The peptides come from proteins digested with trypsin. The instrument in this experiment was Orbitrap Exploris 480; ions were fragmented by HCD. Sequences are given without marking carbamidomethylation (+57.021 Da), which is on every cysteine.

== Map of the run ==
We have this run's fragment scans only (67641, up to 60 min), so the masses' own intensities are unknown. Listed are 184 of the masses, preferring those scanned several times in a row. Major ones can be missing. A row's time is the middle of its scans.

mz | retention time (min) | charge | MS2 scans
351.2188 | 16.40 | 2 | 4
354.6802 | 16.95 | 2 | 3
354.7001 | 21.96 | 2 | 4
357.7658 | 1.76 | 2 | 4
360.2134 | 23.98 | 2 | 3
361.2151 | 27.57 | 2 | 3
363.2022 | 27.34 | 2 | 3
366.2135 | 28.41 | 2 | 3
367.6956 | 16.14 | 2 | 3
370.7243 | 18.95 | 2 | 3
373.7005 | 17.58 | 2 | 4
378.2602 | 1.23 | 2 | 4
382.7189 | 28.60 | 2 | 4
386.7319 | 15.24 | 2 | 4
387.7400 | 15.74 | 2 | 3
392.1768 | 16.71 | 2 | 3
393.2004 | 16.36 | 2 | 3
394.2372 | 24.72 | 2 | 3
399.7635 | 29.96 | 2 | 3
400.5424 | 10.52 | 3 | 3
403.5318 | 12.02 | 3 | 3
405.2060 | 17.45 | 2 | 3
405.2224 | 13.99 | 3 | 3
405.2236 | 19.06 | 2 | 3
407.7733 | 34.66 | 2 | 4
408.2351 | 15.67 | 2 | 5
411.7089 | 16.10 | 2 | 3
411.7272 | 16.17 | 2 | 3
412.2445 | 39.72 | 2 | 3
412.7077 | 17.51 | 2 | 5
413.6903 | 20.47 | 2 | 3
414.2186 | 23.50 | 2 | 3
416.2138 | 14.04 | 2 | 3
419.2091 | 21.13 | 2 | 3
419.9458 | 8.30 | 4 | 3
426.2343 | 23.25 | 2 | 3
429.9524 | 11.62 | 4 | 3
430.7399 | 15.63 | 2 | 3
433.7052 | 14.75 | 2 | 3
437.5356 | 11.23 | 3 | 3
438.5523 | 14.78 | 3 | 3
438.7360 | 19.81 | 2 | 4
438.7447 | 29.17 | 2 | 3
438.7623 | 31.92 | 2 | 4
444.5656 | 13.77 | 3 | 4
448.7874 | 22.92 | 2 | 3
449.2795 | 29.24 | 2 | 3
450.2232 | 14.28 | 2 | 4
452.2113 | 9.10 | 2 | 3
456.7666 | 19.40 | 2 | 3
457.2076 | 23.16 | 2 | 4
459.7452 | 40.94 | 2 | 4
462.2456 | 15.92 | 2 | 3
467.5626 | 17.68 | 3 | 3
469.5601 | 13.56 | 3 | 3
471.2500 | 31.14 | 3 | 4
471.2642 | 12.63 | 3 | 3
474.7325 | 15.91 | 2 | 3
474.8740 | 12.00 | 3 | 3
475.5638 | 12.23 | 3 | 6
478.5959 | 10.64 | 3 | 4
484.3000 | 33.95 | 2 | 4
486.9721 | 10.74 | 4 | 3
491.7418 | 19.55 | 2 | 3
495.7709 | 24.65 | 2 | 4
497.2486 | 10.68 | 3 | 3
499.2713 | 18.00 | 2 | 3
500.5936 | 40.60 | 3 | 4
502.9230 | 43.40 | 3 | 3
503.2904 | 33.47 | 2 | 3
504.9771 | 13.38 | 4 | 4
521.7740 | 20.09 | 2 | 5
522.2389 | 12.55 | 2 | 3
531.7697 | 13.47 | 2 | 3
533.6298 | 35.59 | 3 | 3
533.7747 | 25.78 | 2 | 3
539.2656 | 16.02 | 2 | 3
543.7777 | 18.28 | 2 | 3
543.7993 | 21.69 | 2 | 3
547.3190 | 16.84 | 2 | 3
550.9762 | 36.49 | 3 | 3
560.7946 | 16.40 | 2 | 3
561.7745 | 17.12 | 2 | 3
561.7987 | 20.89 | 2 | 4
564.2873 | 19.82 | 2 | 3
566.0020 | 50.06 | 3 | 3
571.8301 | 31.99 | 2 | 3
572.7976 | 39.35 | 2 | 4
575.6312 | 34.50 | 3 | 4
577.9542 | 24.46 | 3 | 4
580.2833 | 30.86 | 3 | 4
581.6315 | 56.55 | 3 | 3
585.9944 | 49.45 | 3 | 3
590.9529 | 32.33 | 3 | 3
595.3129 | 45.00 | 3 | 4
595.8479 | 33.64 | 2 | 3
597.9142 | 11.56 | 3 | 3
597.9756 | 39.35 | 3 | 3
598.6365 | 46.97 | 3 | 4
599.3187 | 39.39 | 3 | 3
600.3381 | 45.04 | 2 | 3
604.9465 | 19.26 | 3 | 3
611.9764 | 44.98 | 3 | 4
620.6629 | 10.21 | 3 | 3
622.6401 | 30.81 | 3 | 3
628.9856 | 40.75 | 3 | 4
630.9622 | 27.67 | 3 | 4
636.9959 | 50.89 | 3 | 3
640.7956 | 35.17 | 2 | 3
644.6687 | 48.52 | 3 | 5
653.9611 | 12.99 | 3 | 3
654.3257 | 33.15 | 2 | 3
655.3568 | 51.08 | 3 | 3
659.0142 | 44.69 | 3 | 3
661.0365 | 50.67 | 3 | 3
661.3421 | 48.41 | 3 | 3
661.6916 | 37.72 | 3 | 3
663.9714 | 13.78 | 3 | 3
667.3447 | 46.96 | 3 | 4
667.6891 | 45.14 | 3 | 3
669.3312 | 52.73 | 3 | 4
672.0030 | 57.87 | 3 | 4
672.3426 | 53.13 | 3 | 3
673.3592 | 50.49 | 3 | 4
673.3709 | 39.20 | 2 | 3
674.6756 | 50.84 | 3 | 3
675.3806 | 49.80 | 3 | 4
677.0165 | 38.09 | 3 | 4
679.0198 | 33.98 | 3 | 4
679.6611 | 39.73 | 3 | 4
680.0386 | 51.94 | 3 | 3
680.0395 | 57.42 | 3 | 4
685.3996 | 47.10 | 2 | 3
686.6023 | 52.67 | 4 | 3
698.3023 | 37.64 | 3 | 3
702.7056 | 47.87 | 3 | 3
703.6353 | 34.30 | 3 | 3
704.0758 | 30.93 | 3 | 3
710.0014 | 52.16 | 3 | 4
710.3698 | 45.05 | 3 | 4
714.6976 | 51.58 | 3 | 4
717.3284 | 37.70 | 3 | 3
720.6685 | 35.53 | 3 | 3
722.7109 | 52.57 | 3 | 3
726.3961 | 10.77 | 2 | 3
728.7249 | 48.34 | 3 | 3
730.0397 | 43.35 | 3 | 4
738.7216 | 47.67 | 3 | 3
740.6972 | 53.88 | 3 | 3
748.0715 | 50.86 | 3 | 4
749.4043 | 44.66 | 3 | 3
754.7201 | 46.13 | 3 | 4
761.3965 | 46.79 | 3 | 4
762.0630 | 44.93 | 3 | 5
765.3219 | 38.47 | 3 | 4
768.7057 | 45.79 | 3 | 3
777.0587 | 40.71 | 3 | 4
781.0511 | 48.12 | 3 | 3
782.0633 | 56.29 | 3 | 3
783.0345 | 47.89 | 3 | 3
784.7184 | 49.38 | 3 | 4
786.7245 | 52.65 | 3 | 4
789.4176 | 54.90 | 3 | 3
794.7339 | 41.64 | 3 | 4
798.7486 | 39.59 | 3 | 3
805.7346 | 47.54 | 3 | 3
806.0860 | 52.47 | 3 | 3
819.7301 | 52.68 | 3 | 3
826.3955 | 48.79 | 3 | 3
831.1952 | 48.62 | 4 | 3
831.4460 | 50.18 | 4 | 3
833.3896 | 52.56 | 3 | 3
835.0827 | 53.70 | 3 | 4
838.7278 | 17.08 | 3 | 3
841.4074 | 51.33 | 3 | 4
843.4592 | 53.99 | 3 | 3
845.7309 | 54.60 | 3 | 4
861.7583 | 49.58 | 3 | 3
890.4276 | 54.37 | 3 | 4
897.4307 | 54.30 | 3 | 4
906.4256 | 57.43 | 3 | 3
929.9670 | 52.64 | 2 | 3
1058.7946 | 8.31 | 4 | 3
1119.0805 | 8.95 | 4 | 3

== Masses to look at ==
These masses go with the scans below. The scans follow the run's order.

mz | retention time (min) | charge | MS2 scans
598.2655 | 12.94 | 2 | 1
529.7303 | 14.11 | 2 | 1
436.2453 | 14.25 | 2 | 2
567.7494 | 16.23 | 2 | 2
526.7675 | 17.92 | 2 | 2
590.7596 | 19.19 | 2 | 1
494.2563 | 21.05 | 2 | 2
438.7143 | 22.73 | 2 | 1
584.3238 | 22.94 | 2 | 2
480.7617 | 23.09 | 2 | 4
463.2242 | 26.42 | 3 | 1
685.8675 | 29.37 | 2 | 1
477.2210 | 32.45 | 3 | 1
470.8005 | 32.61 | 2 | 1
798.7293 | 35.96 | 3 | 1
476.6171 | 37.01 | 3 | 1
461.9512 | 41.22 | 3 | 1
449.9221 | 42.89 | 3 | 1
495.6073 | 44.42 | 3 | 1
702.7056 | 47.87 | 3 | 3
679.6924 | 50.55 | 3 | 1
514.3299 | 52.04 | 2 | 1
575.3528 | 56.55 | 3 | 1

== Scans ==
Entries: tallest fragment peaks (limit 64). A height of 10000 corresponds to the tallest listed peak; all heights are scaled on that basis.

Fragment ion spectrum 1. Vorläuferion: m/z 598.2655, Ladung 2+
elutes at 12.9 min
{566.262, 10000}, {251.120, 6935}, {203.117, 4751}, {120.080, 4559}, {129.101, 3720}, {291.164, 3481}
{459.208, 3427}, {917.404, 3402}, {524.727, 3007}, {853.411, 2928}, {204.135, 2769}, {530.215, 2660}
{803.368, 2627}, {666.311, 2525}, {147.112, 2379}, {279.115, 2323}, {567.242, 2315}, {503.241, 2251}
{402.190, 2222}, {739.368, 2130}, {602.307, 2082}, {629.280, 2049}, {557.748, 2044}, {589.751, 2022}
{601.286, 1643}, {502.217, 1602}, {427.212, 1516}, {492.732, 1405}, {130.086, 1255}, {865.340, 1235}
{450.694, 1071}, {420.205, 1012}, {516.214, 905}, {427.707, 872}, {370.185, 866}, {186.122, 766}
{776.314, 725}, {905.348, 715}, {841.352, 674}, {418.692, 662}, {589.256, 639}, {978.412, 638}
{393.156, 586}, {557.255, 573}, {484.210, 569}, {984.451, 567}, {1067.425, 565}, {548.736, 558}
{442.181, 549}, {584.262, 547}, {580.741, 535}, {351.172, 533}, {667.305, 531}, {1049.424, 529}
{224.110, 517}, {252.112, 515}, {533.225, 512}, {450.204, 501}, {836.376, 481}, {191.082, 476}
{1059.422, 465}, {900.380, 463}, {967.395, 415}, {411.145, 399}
Explained peaks:
120.08 → imm F
129.10 → y1-H2O
130.09 → y1-NH3
147.11 → y1
186.12 → y2-H2O
204.14 → y2
251.12 → a2
279.12 → b2
291.16 → y3
370.19 → y7-CH4SO²⁺
393.16 → b3
402.19 → y7²⁺
420.21 → y4
427.21 → y8-CH4SO²⁺
450.20 → y8-H2O²⁺
450.69 → y8-NH3²⁺
459.21 → y8²⁺
492.73 → y9-CH4SO²⁺
502.22 → a4
503.24 → y5-CH4SO
524.73 → y9²⁺
530.22 → b4
566.26 → precursor-CH4SO²⁺
567.24 → y5
589.26 → precursor-H2O²⁺
589.75 → precursor-NH3²⁺
601.29 → a5
602.31 → y6-CH4SO
629.28 → b5
666.31 → y6
739.37 → y7-CH4SO
776.31 → b6
803.37 → y7
853.41 → y8-CH4SO
900.38 → y8-NH3
905.35 → b7
917.40 → y8
984.45 → y9-CH4SO
1049.42 → b9
Peptide call: FMNHVM[+15.9949]ESGK, 0.99

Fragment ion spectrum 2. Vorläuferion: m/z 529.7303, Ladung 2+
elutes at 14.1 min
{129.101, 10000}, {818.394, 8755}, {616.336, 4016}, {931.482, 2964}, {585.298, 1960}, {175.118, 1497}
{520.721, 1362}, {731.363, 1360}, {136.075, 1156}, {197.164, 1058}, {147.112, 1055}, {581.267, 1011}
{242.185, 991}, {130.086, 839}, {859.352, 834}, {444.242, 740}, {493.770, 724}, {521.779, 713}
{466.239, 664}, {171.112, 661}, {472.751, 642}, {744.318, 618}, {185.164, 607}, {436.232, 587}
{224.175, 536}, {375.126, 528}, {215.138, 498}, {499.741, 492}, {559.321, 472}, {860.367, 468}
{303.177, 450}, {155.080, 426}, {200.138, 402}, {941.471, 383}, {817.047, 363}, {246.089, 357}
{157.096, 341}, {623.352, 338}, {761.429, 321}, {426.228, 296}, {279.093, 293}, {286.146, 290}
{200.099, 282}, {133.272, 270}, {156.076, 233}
Explained peaks:
136.08 → imm Y
175.12 → y1
200.10 → b2
286.15 → y2-NH3
303.18 → y2
466.24 → y3
520.72 → precursor-H2O²⁺
581.27 → y4
744.32 → y5
859.35 → y6
Peptide call: QADYDYQR, 0.99

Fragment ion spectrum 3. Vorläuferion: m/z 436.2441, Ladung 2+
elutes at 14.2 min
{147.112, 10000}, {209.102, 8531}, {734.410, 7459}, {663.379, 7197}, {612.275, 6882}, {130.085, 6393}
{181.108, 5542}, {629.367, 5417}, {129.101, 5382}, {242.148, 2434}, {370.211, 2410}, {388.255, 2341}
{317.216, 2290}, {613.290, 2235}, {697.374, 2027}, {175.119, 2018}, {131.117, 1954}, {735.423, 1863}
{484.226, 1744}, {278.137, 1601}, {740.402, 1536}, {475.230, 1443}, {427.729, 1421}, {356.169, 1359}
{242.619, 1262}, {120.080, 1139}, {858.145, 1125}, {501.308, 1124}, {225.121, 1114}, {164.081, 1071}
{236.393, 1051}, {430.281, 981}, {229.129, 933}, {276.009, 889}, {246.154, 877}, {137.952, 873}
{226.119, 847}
Explained peaks:
120.08 → imm F
129.10 → y1-H2O
130.09 → y1-NH3
147.11 → y1
181.11 → a2
209.10 → b2
242.15 → internal AGI
242.62 → b4²⁺
278.14 → b5²⁺
317.22 → y3
356.17 → b3
388.26 → y4
427.73 → precursor-NH3²⁺
484.23 → b4
663.38 → y6
734.41 → y7
Peptide call: HAFQAGIK, 0.98

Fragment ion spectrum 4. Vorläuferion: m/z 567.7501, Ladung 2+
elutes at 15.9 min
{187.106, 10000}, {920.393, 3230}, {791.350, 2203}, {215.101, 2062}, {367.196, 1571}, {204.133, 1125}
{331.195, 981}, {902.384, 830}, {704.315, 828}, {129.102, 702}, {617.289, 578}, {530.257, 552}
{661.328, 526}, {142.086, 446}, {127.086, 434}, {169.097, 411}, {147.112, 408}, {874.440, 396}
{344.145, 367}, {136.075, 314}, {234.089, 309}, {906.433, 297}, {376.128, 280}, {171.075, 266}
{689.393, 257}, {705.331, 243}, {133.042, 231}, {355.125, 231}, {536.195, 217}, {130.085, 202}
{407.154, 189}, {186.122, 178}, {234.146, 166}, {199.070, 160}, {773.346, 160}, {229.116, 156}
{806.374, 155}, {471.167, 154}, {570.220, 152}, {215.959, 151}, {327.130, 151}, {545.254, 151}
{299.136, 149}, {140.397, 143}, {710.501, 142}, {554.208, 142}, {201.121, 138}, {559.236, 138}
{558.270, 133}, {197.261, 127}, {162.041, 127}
Explained peaks:
129.10 → y1-H2O
130.09 → y1-NH3
136.08 → imm Y
147.11 → y1
186.12 → y2-H2O
187.11 → a2
201.12 → internal VE-CO
204.13 → y2
215.10 → b2
229.12 → internal VE
299.14 → internal YY-CO
327.13 → internal YY
344.15 → b3
367.20 → y3
530.26 → y4
559.24 → precursor-NH3²⁺
617.29 → y5
704.32 → y6
773.35 → y7-H2O
791.35 → y7
902.38 → y8-H2O
920.39 → y8
Peptide call: DVESSSYYGK, 0.99

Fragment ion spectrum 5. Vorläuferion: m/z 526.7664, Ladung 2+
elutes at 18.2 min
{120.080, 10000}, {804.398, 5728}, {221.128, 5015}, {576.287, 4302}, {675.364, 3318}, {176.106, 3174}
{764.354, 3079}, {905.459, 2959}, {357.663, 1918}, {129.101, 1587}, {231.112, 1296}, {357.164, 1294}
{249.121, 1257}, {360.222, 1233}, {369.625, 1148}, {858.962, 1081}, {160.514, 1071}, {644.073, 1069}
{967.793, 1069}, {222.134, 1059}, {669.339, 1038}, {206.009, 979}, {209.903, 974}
Explained peaks:
120.08 → imm F
129.10 → y1-H2O
221.13 → a2
231.11 → b2-H2O
249.12 → b2
360.22 → y4
576.29 → y6
675.36 → y7
804.40 → y8
905.46 → y9
Peptide call: FTEVSEGGVK, 0.99

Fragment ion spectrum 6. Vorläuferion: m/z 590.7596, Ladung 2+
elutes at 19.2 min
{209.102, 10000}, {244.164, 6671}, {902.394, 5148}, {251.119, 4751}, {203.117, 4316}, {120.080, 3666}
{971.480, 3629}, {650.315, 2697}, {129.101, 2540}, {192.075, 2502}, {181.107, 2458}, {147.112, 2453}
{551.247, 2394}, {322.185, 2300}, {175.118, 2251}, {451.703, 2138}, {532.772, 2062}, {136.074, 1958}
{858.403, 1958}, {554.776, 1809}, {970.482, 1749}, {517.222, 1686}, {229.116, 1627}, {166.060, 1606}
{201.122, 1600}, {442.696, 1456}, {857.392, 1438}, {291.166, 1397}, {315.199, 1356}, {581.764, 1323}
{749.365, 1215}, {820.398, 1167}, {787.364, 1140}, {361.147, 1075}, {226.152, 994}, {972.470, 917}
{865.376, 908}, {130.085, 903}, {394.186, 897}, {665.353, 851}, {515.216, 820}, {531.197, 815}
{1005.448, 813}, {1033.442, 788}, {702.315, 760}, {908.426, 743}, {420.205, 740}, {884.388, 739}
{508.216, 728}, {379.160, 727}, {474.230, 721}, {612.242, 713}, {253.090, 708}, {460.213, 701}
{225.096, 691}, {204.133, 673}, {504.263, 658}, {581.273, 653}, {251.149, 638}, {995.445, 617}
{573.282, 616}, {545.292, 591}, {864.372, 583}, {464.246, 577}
Compared with scan 1, the neutral mass is about 15.01 Da lighter. The peaks in common include scan 1's y1, y2, y3 and y4. Shifted by that mass, divided by the ion's charge: scan 1's y8 to 902.39, y8²⁺ to 451.70, y9²⁺ to 517.22.
Explained peaks:
120.08 → imm F
129.10 → y1-H2O
130.09 → y1-NH3
147.11 → y1
204.13 → y2
251.12 → a2
291.17 → y3
394.19 → y7²⁺
420.21 → y4
442.70 → y8-H2O²⁺
451.70 → y8²⁺
508.22 → y9-H2O²⁺
517.22 → y9²⁺
531.20 → b4
551.25 → y5
650.32 → y6
787.36 → y7
884.39 → y8-H2O
902.39 → y8
1033.44 → y9
Peptide call: FMN[+0.9840]HVMESGK, 0.99

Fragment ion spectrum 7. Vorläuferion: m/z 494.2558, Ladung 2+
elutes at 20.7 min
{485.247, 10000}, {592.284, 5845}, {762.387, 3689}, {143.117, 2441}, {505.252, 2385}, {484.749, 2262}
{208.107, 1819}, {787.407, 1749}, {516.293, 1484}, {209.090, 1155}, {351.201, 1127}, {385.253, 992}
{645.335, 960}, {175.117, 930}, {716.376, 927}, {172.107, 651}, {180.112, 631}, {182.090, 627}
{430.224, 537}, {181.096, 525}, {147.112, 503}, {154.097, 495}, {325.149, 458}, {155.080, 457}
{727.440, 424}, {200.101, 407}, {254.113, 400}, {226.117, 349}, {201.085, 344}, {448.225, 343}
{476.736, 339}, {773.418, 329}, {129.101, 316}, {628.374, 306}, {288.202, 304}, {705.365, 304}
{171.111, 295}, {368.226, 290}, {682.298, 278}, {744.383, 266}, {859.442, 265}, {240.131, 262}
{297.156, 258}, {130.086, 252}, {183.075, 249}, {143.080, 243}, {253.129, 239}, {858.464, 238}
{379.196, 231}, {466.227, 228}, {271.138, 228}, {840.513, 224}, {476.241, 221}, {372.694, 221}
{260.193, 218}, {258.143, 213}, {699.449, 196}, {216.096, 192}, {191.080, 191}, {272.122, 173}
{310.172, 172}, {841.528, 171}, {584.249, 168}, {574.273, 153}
Explained peaks:
143.12 → internal GL-CO
155.08 → internal PG
171.11 → internal GL
175.12 → y1
208.11 → b2-H2O
209.09 → b2-NH3
226.12 → b2
240.13 → internal GLS-H2O
253.13 → y4²⁺
258.14 → internal GLS
288.20 → y2
372.69 → y7-H2O²⁺
379.20 → b4-NH3
430.22 → y8²⁺
466.23 → b5-NH3
485.25 → precursor-H2O²⁺
505.25 → y4
574.27 → y5-H2O
592.28 → y5
682.30 → b7-H2O
705.37 → y6
744.38 → y7-H2O
762.39 → y7
859.44 → y8
Peptide call: QPGLSGCLR, 0.99

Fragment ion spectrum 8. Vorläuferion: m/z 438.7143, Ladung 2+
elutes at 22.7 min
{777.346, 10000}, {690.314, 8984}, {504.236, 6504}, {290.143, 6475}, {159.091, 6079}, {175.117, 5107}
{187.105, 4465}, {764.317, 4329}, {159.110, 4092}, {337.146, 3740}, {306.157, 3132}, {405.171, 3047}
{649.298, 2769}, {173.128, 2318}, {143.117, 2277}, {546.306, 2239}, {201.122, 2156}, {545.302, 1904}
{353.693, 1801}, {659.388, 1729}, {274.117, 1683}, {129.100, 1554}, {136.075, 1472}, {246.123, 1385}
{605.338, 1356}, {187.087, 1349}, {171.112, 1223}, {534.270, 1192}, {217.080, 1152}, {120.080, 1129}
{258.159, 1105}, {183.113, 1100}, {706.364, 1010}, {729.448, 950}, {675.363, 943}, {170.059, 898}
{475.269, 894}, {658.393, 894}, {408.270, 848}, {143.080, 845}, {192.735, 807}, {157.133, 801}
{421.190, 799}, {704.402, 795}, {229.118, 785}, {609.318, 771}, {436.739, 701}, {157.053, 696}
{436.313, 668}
Explained peaks:
159.09 → imm W
159.11 → a2
175.12 → y1
187.11 → b2
246.12 → internal SW-CO
274.12 → internal SW
290.14 → y2
337.15 → y5-NH3²⁺
405.17 → y3
504.24 → y4
690.31 → y5
777.35 → y6
Peptide call: VSWVDDR, 0.99

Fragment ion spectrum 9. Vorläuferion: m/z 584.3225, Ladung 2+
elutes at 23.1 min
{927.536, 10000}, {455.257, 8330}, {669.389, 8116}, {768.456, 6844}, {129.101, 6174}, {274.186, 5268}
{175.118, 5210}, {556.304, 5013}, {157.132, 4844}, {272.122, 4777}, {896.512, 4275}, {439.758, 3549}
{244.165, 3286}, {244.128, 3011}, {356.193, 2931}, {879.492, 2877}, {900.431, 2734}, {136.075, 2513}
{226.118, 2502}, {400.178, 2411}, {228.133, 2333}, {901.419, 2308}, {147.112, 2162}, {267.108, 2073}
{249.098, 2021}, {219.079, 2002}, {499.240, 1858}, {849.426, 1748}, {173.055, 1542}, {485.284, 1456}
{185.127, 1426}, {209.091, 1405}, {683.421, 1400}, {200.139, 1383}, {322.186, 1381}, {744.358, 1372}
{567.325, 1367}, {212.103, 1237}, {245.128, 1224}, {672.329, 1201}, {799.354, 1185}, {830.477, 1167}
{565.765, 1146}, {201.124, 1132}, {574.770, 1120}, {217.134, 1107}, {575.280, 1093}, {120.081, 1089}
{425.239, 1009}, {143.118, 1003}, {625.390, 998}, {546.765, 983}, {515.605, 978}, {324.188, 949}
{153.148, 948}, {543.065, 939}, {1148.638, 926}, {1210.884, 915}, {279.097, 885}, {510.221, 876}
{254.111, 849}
Explained peaks:
129.10 → y1-H2O
147.11 → y1
173.06 → b2
244.13 → a3
244.17 → y2
254.11 → b3-H2O
272.12 → b3
400.18 → b4
439.76 → y8-H2O²⁺
455.26 → y4
556.30 → y5
669.39 → y6
768.46 → y7
879.49 → y8-NH3
896.51 → y8
Peptide call: DGVQVITPNPK, 0.99

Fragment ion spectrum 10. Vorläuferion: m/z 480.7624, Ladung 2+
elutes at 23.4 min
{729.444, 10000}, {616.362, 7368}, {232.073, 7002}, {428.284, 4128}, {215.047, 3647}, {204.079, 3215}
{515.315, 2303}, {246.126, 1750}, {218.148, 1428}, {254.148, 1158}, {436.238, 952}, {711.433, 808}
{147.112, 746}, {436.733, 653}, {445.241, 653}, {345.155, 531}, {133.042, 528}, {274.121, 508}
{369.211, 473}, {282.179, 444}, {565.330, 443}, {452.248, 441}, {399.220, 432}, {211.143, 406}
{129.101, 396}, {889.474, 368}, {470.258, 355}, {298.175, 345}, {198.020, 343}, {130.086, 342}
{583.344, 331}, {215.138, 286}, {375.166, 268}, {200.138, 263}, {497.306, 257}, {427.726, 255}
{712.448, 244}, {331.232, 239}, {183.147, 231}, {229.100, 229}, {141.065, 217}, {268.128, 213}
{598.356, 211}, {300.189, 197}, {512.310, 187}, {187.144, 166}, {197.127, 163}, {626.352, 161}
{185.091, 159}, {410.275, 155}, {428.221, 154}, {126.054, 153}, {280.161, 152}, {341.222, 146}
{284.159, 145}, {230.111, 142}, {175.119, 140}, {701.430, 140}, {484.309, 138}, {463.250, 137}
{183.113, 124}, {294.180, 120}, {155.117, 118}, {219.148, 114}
Explained peaks:
129.10 → y1-H2O
130.09 → y1-NH3
133.04 → imm C(cam)
147.11 → y1
183.15 → internal PL-CO
185.09 → internal SP
187.14 → internal LT-CO
197.13 → internal LT-H2O
200.14 → y2-H2O
204.08 → a2
211.14 → internal PL
215.14 → internal LT
218.15 → y2
232.07 → b2
246.13 → internal CL-CO
274.12 → internal CL
280.16 → internal SPL-H2O
282.18 → internal PLA
298.18 → internal SPL
331.23 → y3
345.16 → b3
369.21 → internal SPLA
375.17 → internal CLT
399.22 → internal LTSP
410.28 → y4-H2O
428.28 → y4
436.24 → y8-H2O²⁺
445.24 → y8²⁺
497.31 → y5-H2O
515.32 → y5
598.36 → y6-H2O
616.36 → y6
711.43 → y7-H2O
729.44 → y7
889.47 → y8
Peptide call: ACLTSPLAK, 0.99

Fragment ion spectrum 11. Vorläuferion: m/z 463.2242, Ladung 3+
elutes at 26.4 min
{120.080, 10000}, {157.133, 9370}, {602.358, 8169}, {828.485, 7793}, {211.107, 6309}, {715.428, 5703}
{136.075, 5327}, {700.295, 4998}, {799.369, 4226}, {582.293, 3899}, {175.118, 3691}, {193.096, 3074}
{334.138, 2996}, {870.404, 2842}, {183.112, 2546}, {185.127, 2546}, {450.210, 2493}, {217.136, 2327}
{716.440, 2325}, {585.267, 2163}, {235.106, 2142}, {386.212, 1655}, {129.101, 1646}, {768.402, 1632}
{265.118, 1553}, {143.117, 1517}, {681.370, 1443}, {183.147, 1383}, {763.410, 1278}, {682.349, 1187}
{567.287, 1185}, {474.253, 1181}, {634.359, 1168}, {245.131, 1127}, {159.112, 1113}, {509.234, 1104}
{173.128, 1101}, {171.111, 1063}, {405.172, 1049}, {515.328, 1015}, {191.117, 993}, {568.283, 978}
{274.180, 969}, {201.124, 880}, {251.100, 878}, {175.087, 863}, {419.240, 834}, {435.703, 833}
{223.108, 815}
Explained peaks:
120.08 → imm F
157.13 → a2
175.12 → y1
185.13 → b2
334.14 → internal ADF
405.17 → internal ADFA
435.70 → y8²⁺
509.23 → y9²⁺
585.27 → y5
700.30 → y6
799.37 → y7
870.40 → y8
Peptide call: AIADFAVDDTHGR, 0.99

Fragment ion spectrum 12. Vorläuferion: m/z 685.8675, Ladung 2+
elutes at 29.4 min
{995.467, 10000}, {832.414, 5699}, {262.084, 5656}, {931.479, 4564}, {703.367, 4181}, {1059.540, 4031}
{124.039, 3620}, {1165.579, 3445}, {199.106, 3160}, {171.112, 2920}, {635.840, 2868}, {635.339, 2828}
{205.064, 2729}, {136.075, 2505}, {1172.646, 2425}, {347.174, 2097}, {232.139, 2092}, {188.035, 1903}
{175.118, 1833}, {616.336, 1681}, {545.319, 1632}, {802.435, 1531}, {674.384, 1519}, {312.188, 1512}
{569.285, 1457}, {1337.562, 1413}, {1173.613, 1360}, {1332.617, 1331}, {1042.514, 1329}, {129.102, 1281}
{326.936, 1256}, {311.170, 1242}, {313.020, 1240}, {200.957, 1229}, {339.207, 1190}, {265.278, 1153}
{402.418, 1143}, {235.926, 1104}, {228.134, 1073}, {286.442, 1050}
Explained peaks:
171.11 → a2
175.12 → y1
199.11 → b2
232.14 → y2
312.19 → b3
569.29 → b5
635.34 → y11²⁺
635.84 → y11²⁺ M+1
674.38 → y6
802.44 → y7
931.48 → y8
1042.51 → y9-NH3
1059.54 → y9
Peptide call: TPLQEQESIIGR, 0.99

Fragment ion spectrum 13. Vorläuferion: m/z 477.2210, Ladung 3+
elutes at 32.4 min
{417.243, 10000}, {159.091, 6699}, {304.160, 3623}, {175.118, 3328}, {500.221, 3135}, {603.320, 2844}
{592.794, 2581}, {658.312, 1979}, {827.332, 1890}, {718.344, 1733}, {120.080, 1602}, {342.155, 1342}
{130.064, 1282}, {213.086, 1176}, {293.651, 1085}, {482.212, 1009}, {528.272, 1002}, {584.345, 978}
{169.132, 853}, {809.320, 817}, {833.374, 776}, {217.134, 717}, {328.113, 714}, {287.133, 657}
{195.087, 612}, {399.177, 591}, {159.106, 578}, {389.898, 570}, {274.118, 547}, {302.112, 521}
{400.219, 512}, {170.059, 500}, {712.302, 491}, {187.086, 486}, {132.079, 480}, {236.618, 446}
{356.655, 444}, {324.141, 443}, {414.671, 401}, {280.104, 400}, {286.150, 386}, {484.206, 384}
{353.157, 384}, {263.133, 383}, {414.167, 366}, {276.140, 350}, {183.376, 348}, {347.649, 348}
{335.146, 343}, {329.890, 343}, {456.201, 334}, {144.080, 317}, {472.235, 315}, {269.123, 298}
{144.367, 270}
Explained peaks:
120.08 → imm F
159.09 → imm W
175.12 → y1
187.09 → b2-H2O
195.09 → internal GH
213.09 → internal PD
274.12 → internal DW-CO
286.15 → y2-H2O
287.13 → y2-NH3
293.65 → y4-NH3²⁺
302.11 → internal DW
304.16 → y2
324.14 → b3-H2O
328.11 → internal PDD
342.16 → b3
347.65 → b7-H2O²⁺
353.16 → internal GHGT
356.66 → b7²⁺
399.18 → b4
400.22 → y3-NH3
414.17 → b8²⁺
417.24 → y3
482.21 → b5-H2O
500.22 → b5
603.32 → y4
712.30 → b7
718.34 → y5
809.32 → b8-H2O
827.33 → b8
833.37 → y6
Peptide call: FGHGTPDDWLER, 0.99

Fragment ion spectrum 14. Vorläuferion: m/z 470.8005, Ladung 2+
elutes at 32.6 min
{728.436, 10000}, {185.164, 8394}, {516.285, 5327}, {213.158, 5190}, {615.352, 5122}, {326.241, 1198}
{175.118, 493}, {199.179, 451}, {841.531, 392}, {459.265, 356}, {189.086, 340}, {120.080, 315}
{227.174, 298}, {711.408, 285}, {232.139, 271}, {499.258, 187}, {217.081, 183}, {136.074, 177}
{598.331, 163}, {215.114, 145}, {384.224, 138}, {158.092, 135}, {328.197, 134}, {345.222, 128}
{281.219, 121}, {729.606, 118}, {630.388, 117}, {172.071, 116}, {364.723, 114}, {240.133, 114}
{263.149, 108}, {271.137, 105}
Explained peaks:
158.09 → y1-NH3
172.07 → internal GN
175.12 → y1
185.16 → a2
199.18 → internal IL-CO
213.16 → b2
215.11 → y2-NH3
227.17 → internal IL
232.14 → y2
271.14 → internal VGN
326.24 → b3
328.20 → y3-NH3
345.22 → y3
364.72 → y7²⁺
384.22 → internal LVGN
459.27 → y4
499.26 → y5-NH3
516.29 → y5
598.33 → y6-NH3
615.35 → y6
711.41 → y7-NH3
728.44 → y7
Peptide call: VILVGNLGR, 0.99

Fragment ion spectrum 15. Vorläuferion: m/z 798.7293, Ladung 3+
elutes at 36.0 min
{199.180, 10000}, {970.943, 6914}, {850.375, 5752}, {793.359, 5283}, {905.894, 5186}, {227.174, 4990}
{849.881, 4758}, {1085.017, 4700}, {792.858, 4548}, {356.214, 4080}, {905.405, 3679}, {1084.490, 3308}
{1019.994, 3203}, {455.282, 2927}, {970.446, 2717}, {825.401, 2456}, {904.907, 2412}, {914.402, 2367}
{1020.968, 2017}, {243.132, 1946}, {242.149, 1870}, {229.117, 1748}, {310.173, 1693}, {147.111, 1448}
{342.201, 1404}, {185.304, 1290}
Explained peaks:
147.11 → y1
199.18 → a2
227.17 → b2
229.12 → internal EV
242.15 → internal LQ
243.13 → internal LE
310.17 → y2
342.20 → internal LEV
356.21 → b3
455.28 → b4
792.86 → y13²⁺
793.36 → y13²⁺ M+1
825.40 → y7
849.88 → y14²⁺
904.91 → y15-H2O²⁺
905.41 → y15-NH3²⁺
970.45 → y16²⁺
1019.99 → y17²⁺
1084.49 → y18²⁺
Peptide call: ILEVLQNPECHHVSAEDLYK, 0.90

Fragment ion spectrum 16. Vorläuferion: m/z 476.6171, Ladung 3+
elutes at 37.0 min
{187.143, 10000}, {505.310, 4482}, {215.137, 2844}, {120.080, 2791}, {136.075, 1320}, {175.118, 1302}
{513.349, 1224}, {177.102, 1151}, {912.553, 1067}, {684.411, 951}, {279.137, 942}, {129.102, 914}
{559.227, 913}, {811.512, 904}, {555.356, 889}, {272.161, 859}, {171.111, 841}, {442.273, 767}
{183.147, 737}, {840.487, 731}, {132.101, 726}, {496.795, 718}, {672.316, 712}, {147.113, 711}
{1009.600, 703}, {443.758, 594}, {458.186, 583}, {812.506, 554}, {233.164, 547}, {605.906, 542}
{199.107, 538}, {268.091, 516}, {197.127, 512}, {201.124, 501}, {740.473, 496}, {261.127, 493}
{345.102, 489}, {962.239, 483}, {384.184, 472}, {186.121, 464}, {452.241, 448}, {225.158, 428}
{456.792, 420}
Explained peaks:
120.08 → imm F
171.11 → internal IG
175.12 → y1
187.14 → a2
197.13 → b2-H2O
199.11 → internal PT
215.14 → b2
272.16 → b3
384.18 → internal PTAN
456.79 → y8²⁺
496.80 → y9-NH3²⁺
505.31 → y9²⁺
513.35 → y4
740.47 → y6
811.51 → y7
912.55 → y8
1009.60 → y9
Peptide call: TIGFPTANLPLKR, 0.99

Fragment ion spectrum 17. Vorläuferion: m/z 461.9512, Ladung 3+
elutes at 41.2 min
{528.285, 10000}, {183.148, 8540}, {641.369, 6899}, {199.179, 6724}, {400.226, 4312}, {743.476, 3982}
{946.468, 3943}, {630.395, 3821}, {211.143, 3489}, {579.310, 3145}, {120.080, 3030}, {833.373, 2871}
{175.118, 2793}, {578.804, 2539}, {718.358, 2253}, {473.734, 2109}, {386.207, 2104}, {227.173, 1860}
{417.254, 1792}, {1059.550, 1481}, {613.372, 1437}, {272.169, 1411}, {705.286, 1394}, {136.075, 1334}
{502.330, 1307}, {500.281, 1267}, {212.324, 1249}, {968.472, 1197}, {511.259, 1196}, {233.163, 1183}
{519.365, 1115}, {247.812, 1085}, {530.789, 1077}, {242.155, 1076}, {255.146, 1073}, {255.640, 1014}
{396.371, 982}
Explained peaks:
120.08 → imm F
175.12 → y1
199.18 → internal IL-CO
227.17 → internal IL
255.15 → y2-NH3
272.17 → y2
400.23 → y3
502.33 → b4
511.26 → y4-NH3
528.29 → y4
613.37 → b5-NH3
630.40 → b5
641.37 → y5
743.48 → b6
Peptide call: KLFLQILQQPR, 0.90

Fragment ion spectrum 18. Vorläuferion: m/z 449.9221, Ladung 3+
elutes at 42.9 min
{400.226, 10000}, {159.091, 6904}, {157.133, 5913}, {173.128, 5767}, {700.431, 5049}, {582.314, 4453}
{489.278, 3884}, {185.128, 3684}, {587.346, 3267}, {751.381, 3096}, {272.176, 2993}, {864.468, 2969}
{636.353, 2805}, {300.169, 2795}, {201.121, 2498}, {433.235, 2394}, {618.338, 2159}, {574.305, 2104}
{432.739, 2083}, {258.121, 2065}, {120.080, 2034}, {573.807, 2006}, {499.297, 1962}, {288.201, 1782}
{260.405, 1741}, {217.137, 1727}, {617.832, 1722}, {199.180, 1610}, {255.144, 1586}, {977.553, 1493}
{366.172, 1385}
Explained peaks:
157.13 → a2
159.09 → imm W
185.13 → b2
258.12 → internal AW
272.18 → internal WL-CO
300.17 → internal WL
400.23 → y4
432.74 → y8²⁺
489.28 → y9²⁺
499.30 → y5
573.81 → y10-NH3²⁺
574.31 → y10-NH3²⁺ M+1
582.31 → y10²⁺
617.83 → y11²⁺
618.34 → y11²⁺ M+1
636.35 → y6
751.38 → y7
864.47 → y8
977.55 → y9
Peptide call: LAWLLDHVPGAR, 0.99

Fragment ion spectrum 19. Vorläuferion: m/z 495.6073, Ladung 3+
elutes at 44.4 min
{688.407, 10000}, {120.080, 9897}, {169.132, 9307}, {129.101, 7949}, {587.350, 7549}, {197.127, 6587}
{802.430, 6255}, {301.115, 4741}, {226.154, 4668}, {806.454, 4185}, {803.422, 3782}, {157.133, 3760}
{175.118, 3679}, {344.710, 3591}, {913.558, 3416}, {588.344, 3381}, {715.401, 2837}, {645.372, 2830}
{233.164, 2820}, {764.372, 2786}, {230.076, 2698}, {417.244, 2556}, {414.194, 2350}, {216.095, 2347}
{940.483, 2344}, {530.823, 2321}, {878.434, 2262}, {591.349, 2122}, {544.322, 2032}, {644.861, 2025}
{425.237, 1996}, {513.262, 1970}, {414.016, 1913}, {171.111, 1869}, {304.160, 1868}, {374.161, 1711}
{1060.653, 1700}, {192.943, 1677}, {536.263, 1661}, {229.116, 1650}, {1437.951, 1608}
Explained peaks:
175.12 → y1
230.08 → b2
301.12 → b3
304.16 → y2
414.19 → b4
417.24 → y3
513.26 → b5
587.35 → y5
715.40 → y6
802.43 → y7
Peptide call: NDALVAVSQGLLER, 0.99

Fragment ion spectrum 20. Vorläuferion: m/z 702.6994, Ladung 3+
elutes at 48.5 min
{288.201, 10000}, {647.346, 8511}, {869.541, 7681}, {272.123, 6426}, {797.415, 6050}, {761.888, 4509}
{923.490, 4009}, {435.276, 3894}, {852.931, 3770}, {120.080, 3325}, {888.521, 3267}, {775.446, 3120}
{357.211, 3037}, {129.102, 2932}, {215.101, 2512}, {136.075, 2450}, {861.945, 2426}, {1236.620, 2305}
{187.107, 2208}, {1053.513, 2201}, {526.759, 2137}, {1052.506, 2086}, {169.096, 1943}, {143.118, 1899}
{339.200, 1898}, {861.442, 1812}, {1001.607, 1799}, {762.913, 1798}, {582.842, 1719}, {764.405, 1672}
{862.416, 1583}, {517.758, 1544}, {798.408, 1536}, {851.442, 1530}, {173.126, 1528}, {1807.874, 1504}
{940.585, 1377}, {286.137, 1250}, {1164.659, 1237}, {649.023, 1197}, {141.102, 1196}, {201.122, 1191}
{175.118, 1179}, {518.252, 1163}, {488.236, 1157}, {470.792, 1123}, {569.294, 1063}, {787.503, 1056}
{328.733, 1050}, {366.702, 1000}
Explained peaks:
120.08 → imm F
136.08 → imm Y
175.12 → y1
187.11 → a2
215.10 → b2
272.12 → b3
286.14 → internal DGL
288.20 → y2
582.84 → y9²⁺
647.35 → y5
761.89 → y13²⁺
775.45 → y6
797.42 → y14²⁺
852.93 → y15-NH3²⁺
861.44 → y15²⁺
861.95 → y15²⁺ M+1
888.52 → y7
1001.61 → y8
1164.66 → y9
Peptide call: VDGLQAGADDYLLKPFDLR, 0.99

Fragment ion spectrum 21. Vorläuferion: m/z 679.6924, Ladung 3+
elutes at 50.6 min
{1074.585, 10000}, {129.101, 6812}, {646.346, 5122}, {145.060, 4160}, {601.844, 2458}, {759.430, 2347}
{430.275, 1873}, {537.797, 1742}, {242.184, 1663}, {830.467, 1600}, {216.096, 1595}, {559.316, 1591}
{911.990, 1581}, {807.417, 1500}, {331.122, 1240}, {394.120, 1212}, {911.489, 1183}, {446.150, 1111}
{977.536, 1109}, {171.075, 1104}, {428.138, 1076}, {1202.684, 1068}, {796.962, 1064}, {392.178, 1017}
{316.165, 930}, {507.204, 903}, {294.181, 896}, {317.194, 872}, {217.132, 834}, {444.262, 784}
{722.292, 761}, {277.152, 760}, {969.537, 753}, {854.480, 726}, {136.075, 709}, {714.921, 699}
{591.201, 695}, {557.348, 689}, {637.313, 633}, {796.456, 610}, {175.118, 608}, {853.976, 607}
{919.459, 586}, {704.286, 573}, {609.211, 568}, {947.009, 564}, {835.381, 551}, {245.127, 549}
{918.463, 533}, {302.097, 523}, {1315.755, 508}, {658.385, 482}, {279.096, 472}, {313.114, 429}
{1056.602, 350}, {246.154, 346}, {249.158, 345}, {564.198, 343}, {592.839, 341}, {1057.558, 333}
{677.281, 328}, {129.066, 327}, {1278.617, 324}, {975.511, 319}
Explained peaks:
129.07 → internal GA
136.08 → imm Y
145.06 → b2
175.12 → y1
216.10 → b3
217.13 → internal PF-CO
242.18 → internal LK
245.13 → internal PF
246.15 → y2
249.16 → internal YL-CO
277.15 → internal YL
279.10 → internal DY
302.10 → internal ADD
313.11 → b4-H2O
316.17 → internal PFA
317.19 → y3
331.12 → b4
392.18 → internal DYL
394.12 → internal DDY
428.14 → b5-H2O
430.28 → y4
446.15 → b5
507.20 → internal DDYL
537.80 → y10²⁺
559.32 → y5
591.20 → b6-H2O
592.84 → y11-H2O²⁺
601.84 → y11²⁺
609.21 → b6
646.35 → y6
658.39 → y12²⁺
704.29 → b7-H2O
714.92 → y13²⁺
722.29 → b7
759.43 → y7
796.46 → y14²⁺
796.96 → y14²⁺ M+1
830.47 → y8
835.38 → b8
853.98 → y15²⁺
854.48 → y15²⁺ M+1
911.49 → y16²⁺
911.99 → y16²⁺ M+1
947.01 → y17²⁺
975.51 → y18²⁺
977.54 → y9
1057.56 → y10-NH3
1074.59 → y10
1202.68 → y11
1278.62 → b12
1315.76 → y12
Peptide call: SGADDYLLKPFALSELAAR, 0.99

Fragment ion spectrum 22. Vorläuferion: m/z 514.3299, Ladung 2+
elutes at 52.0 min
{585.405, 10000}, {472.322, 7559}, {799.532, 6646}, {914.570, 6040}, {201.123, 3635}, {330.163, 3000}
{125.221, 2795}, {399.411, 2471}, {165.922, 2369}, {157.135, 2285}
Explained peaks:
201.12 → a2
330.16 → b3
472.32 → y4
585.41 → y5
799.53 → y7
914.57 → y8
Peptide call: IDTLLALLR, 0.99

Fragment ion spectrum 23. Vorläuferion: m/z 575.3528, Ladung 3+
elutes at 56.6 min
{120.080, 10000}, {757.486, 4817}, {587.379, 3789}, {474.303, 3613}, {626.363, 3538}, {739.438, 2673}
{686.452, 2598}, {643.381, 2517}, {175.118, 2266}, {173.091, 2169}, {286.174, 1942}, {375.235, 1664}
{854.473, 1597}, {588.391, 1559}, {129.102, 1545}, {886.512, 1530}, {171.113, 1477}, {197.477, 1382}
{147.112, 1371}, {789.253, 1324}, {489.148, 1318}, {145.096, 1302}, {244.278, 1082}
Explained peaks:
145.10 → a2
171.11 → internal IG
173.09 → b2
175.12 → y1
286.17 → b3
375.24 → y3
474.30 → y4
587.38 → y5
686.45 → y6
757.49 → y7
854.47 → b9
Peptide call: TALNVIGNALAVLVISR, 0.99

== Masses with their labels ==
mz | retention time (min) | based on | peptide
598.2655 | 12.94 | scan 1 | FMNHVM[+15.9949]ESGK
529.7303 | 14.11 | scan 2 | QADYDYQR
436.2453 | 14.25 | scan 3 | HAFQAGIK
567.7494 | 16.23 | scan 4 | DVESSSYYGK
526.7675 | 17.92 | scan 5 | FTEVSEGGVK
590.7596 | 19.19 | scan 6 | FMN[+0.9840]HVMESGK
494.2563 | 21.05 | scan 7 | QPGLSGCLR
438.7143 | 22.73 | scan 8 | VSWVDDR
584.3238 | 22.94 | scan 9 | DGVQVITPNPK
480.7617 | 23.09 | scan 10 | ACLTSPLAK
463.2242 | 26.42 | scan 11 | AIADFAVDDTHGR
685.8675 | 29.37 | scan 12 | TPLQEQESIIGR
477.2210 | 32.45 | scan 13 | FGHGTPDDWLER
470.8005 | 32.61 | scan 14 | VILVGNLGR
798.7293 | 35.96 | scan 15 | ILEVLQNPECHHVSAEDLYK
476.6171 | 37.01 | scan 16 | TIGFPTANLPLKR
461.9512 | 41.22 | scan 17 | KLFLQILQQPR
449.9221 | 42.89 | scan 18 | LAWLLDHVPGAR
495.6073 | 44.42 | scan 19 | NDALVAVSQGLLER
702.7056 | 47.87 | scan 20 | VDGLQAGADDYLLKPFDLR
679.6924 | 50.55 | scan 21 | SGADDYLLKPFALSELAAR
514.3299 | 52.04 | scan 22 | IDTLLALLR
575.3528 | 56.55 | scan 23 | TALNVIGNALAVLVISR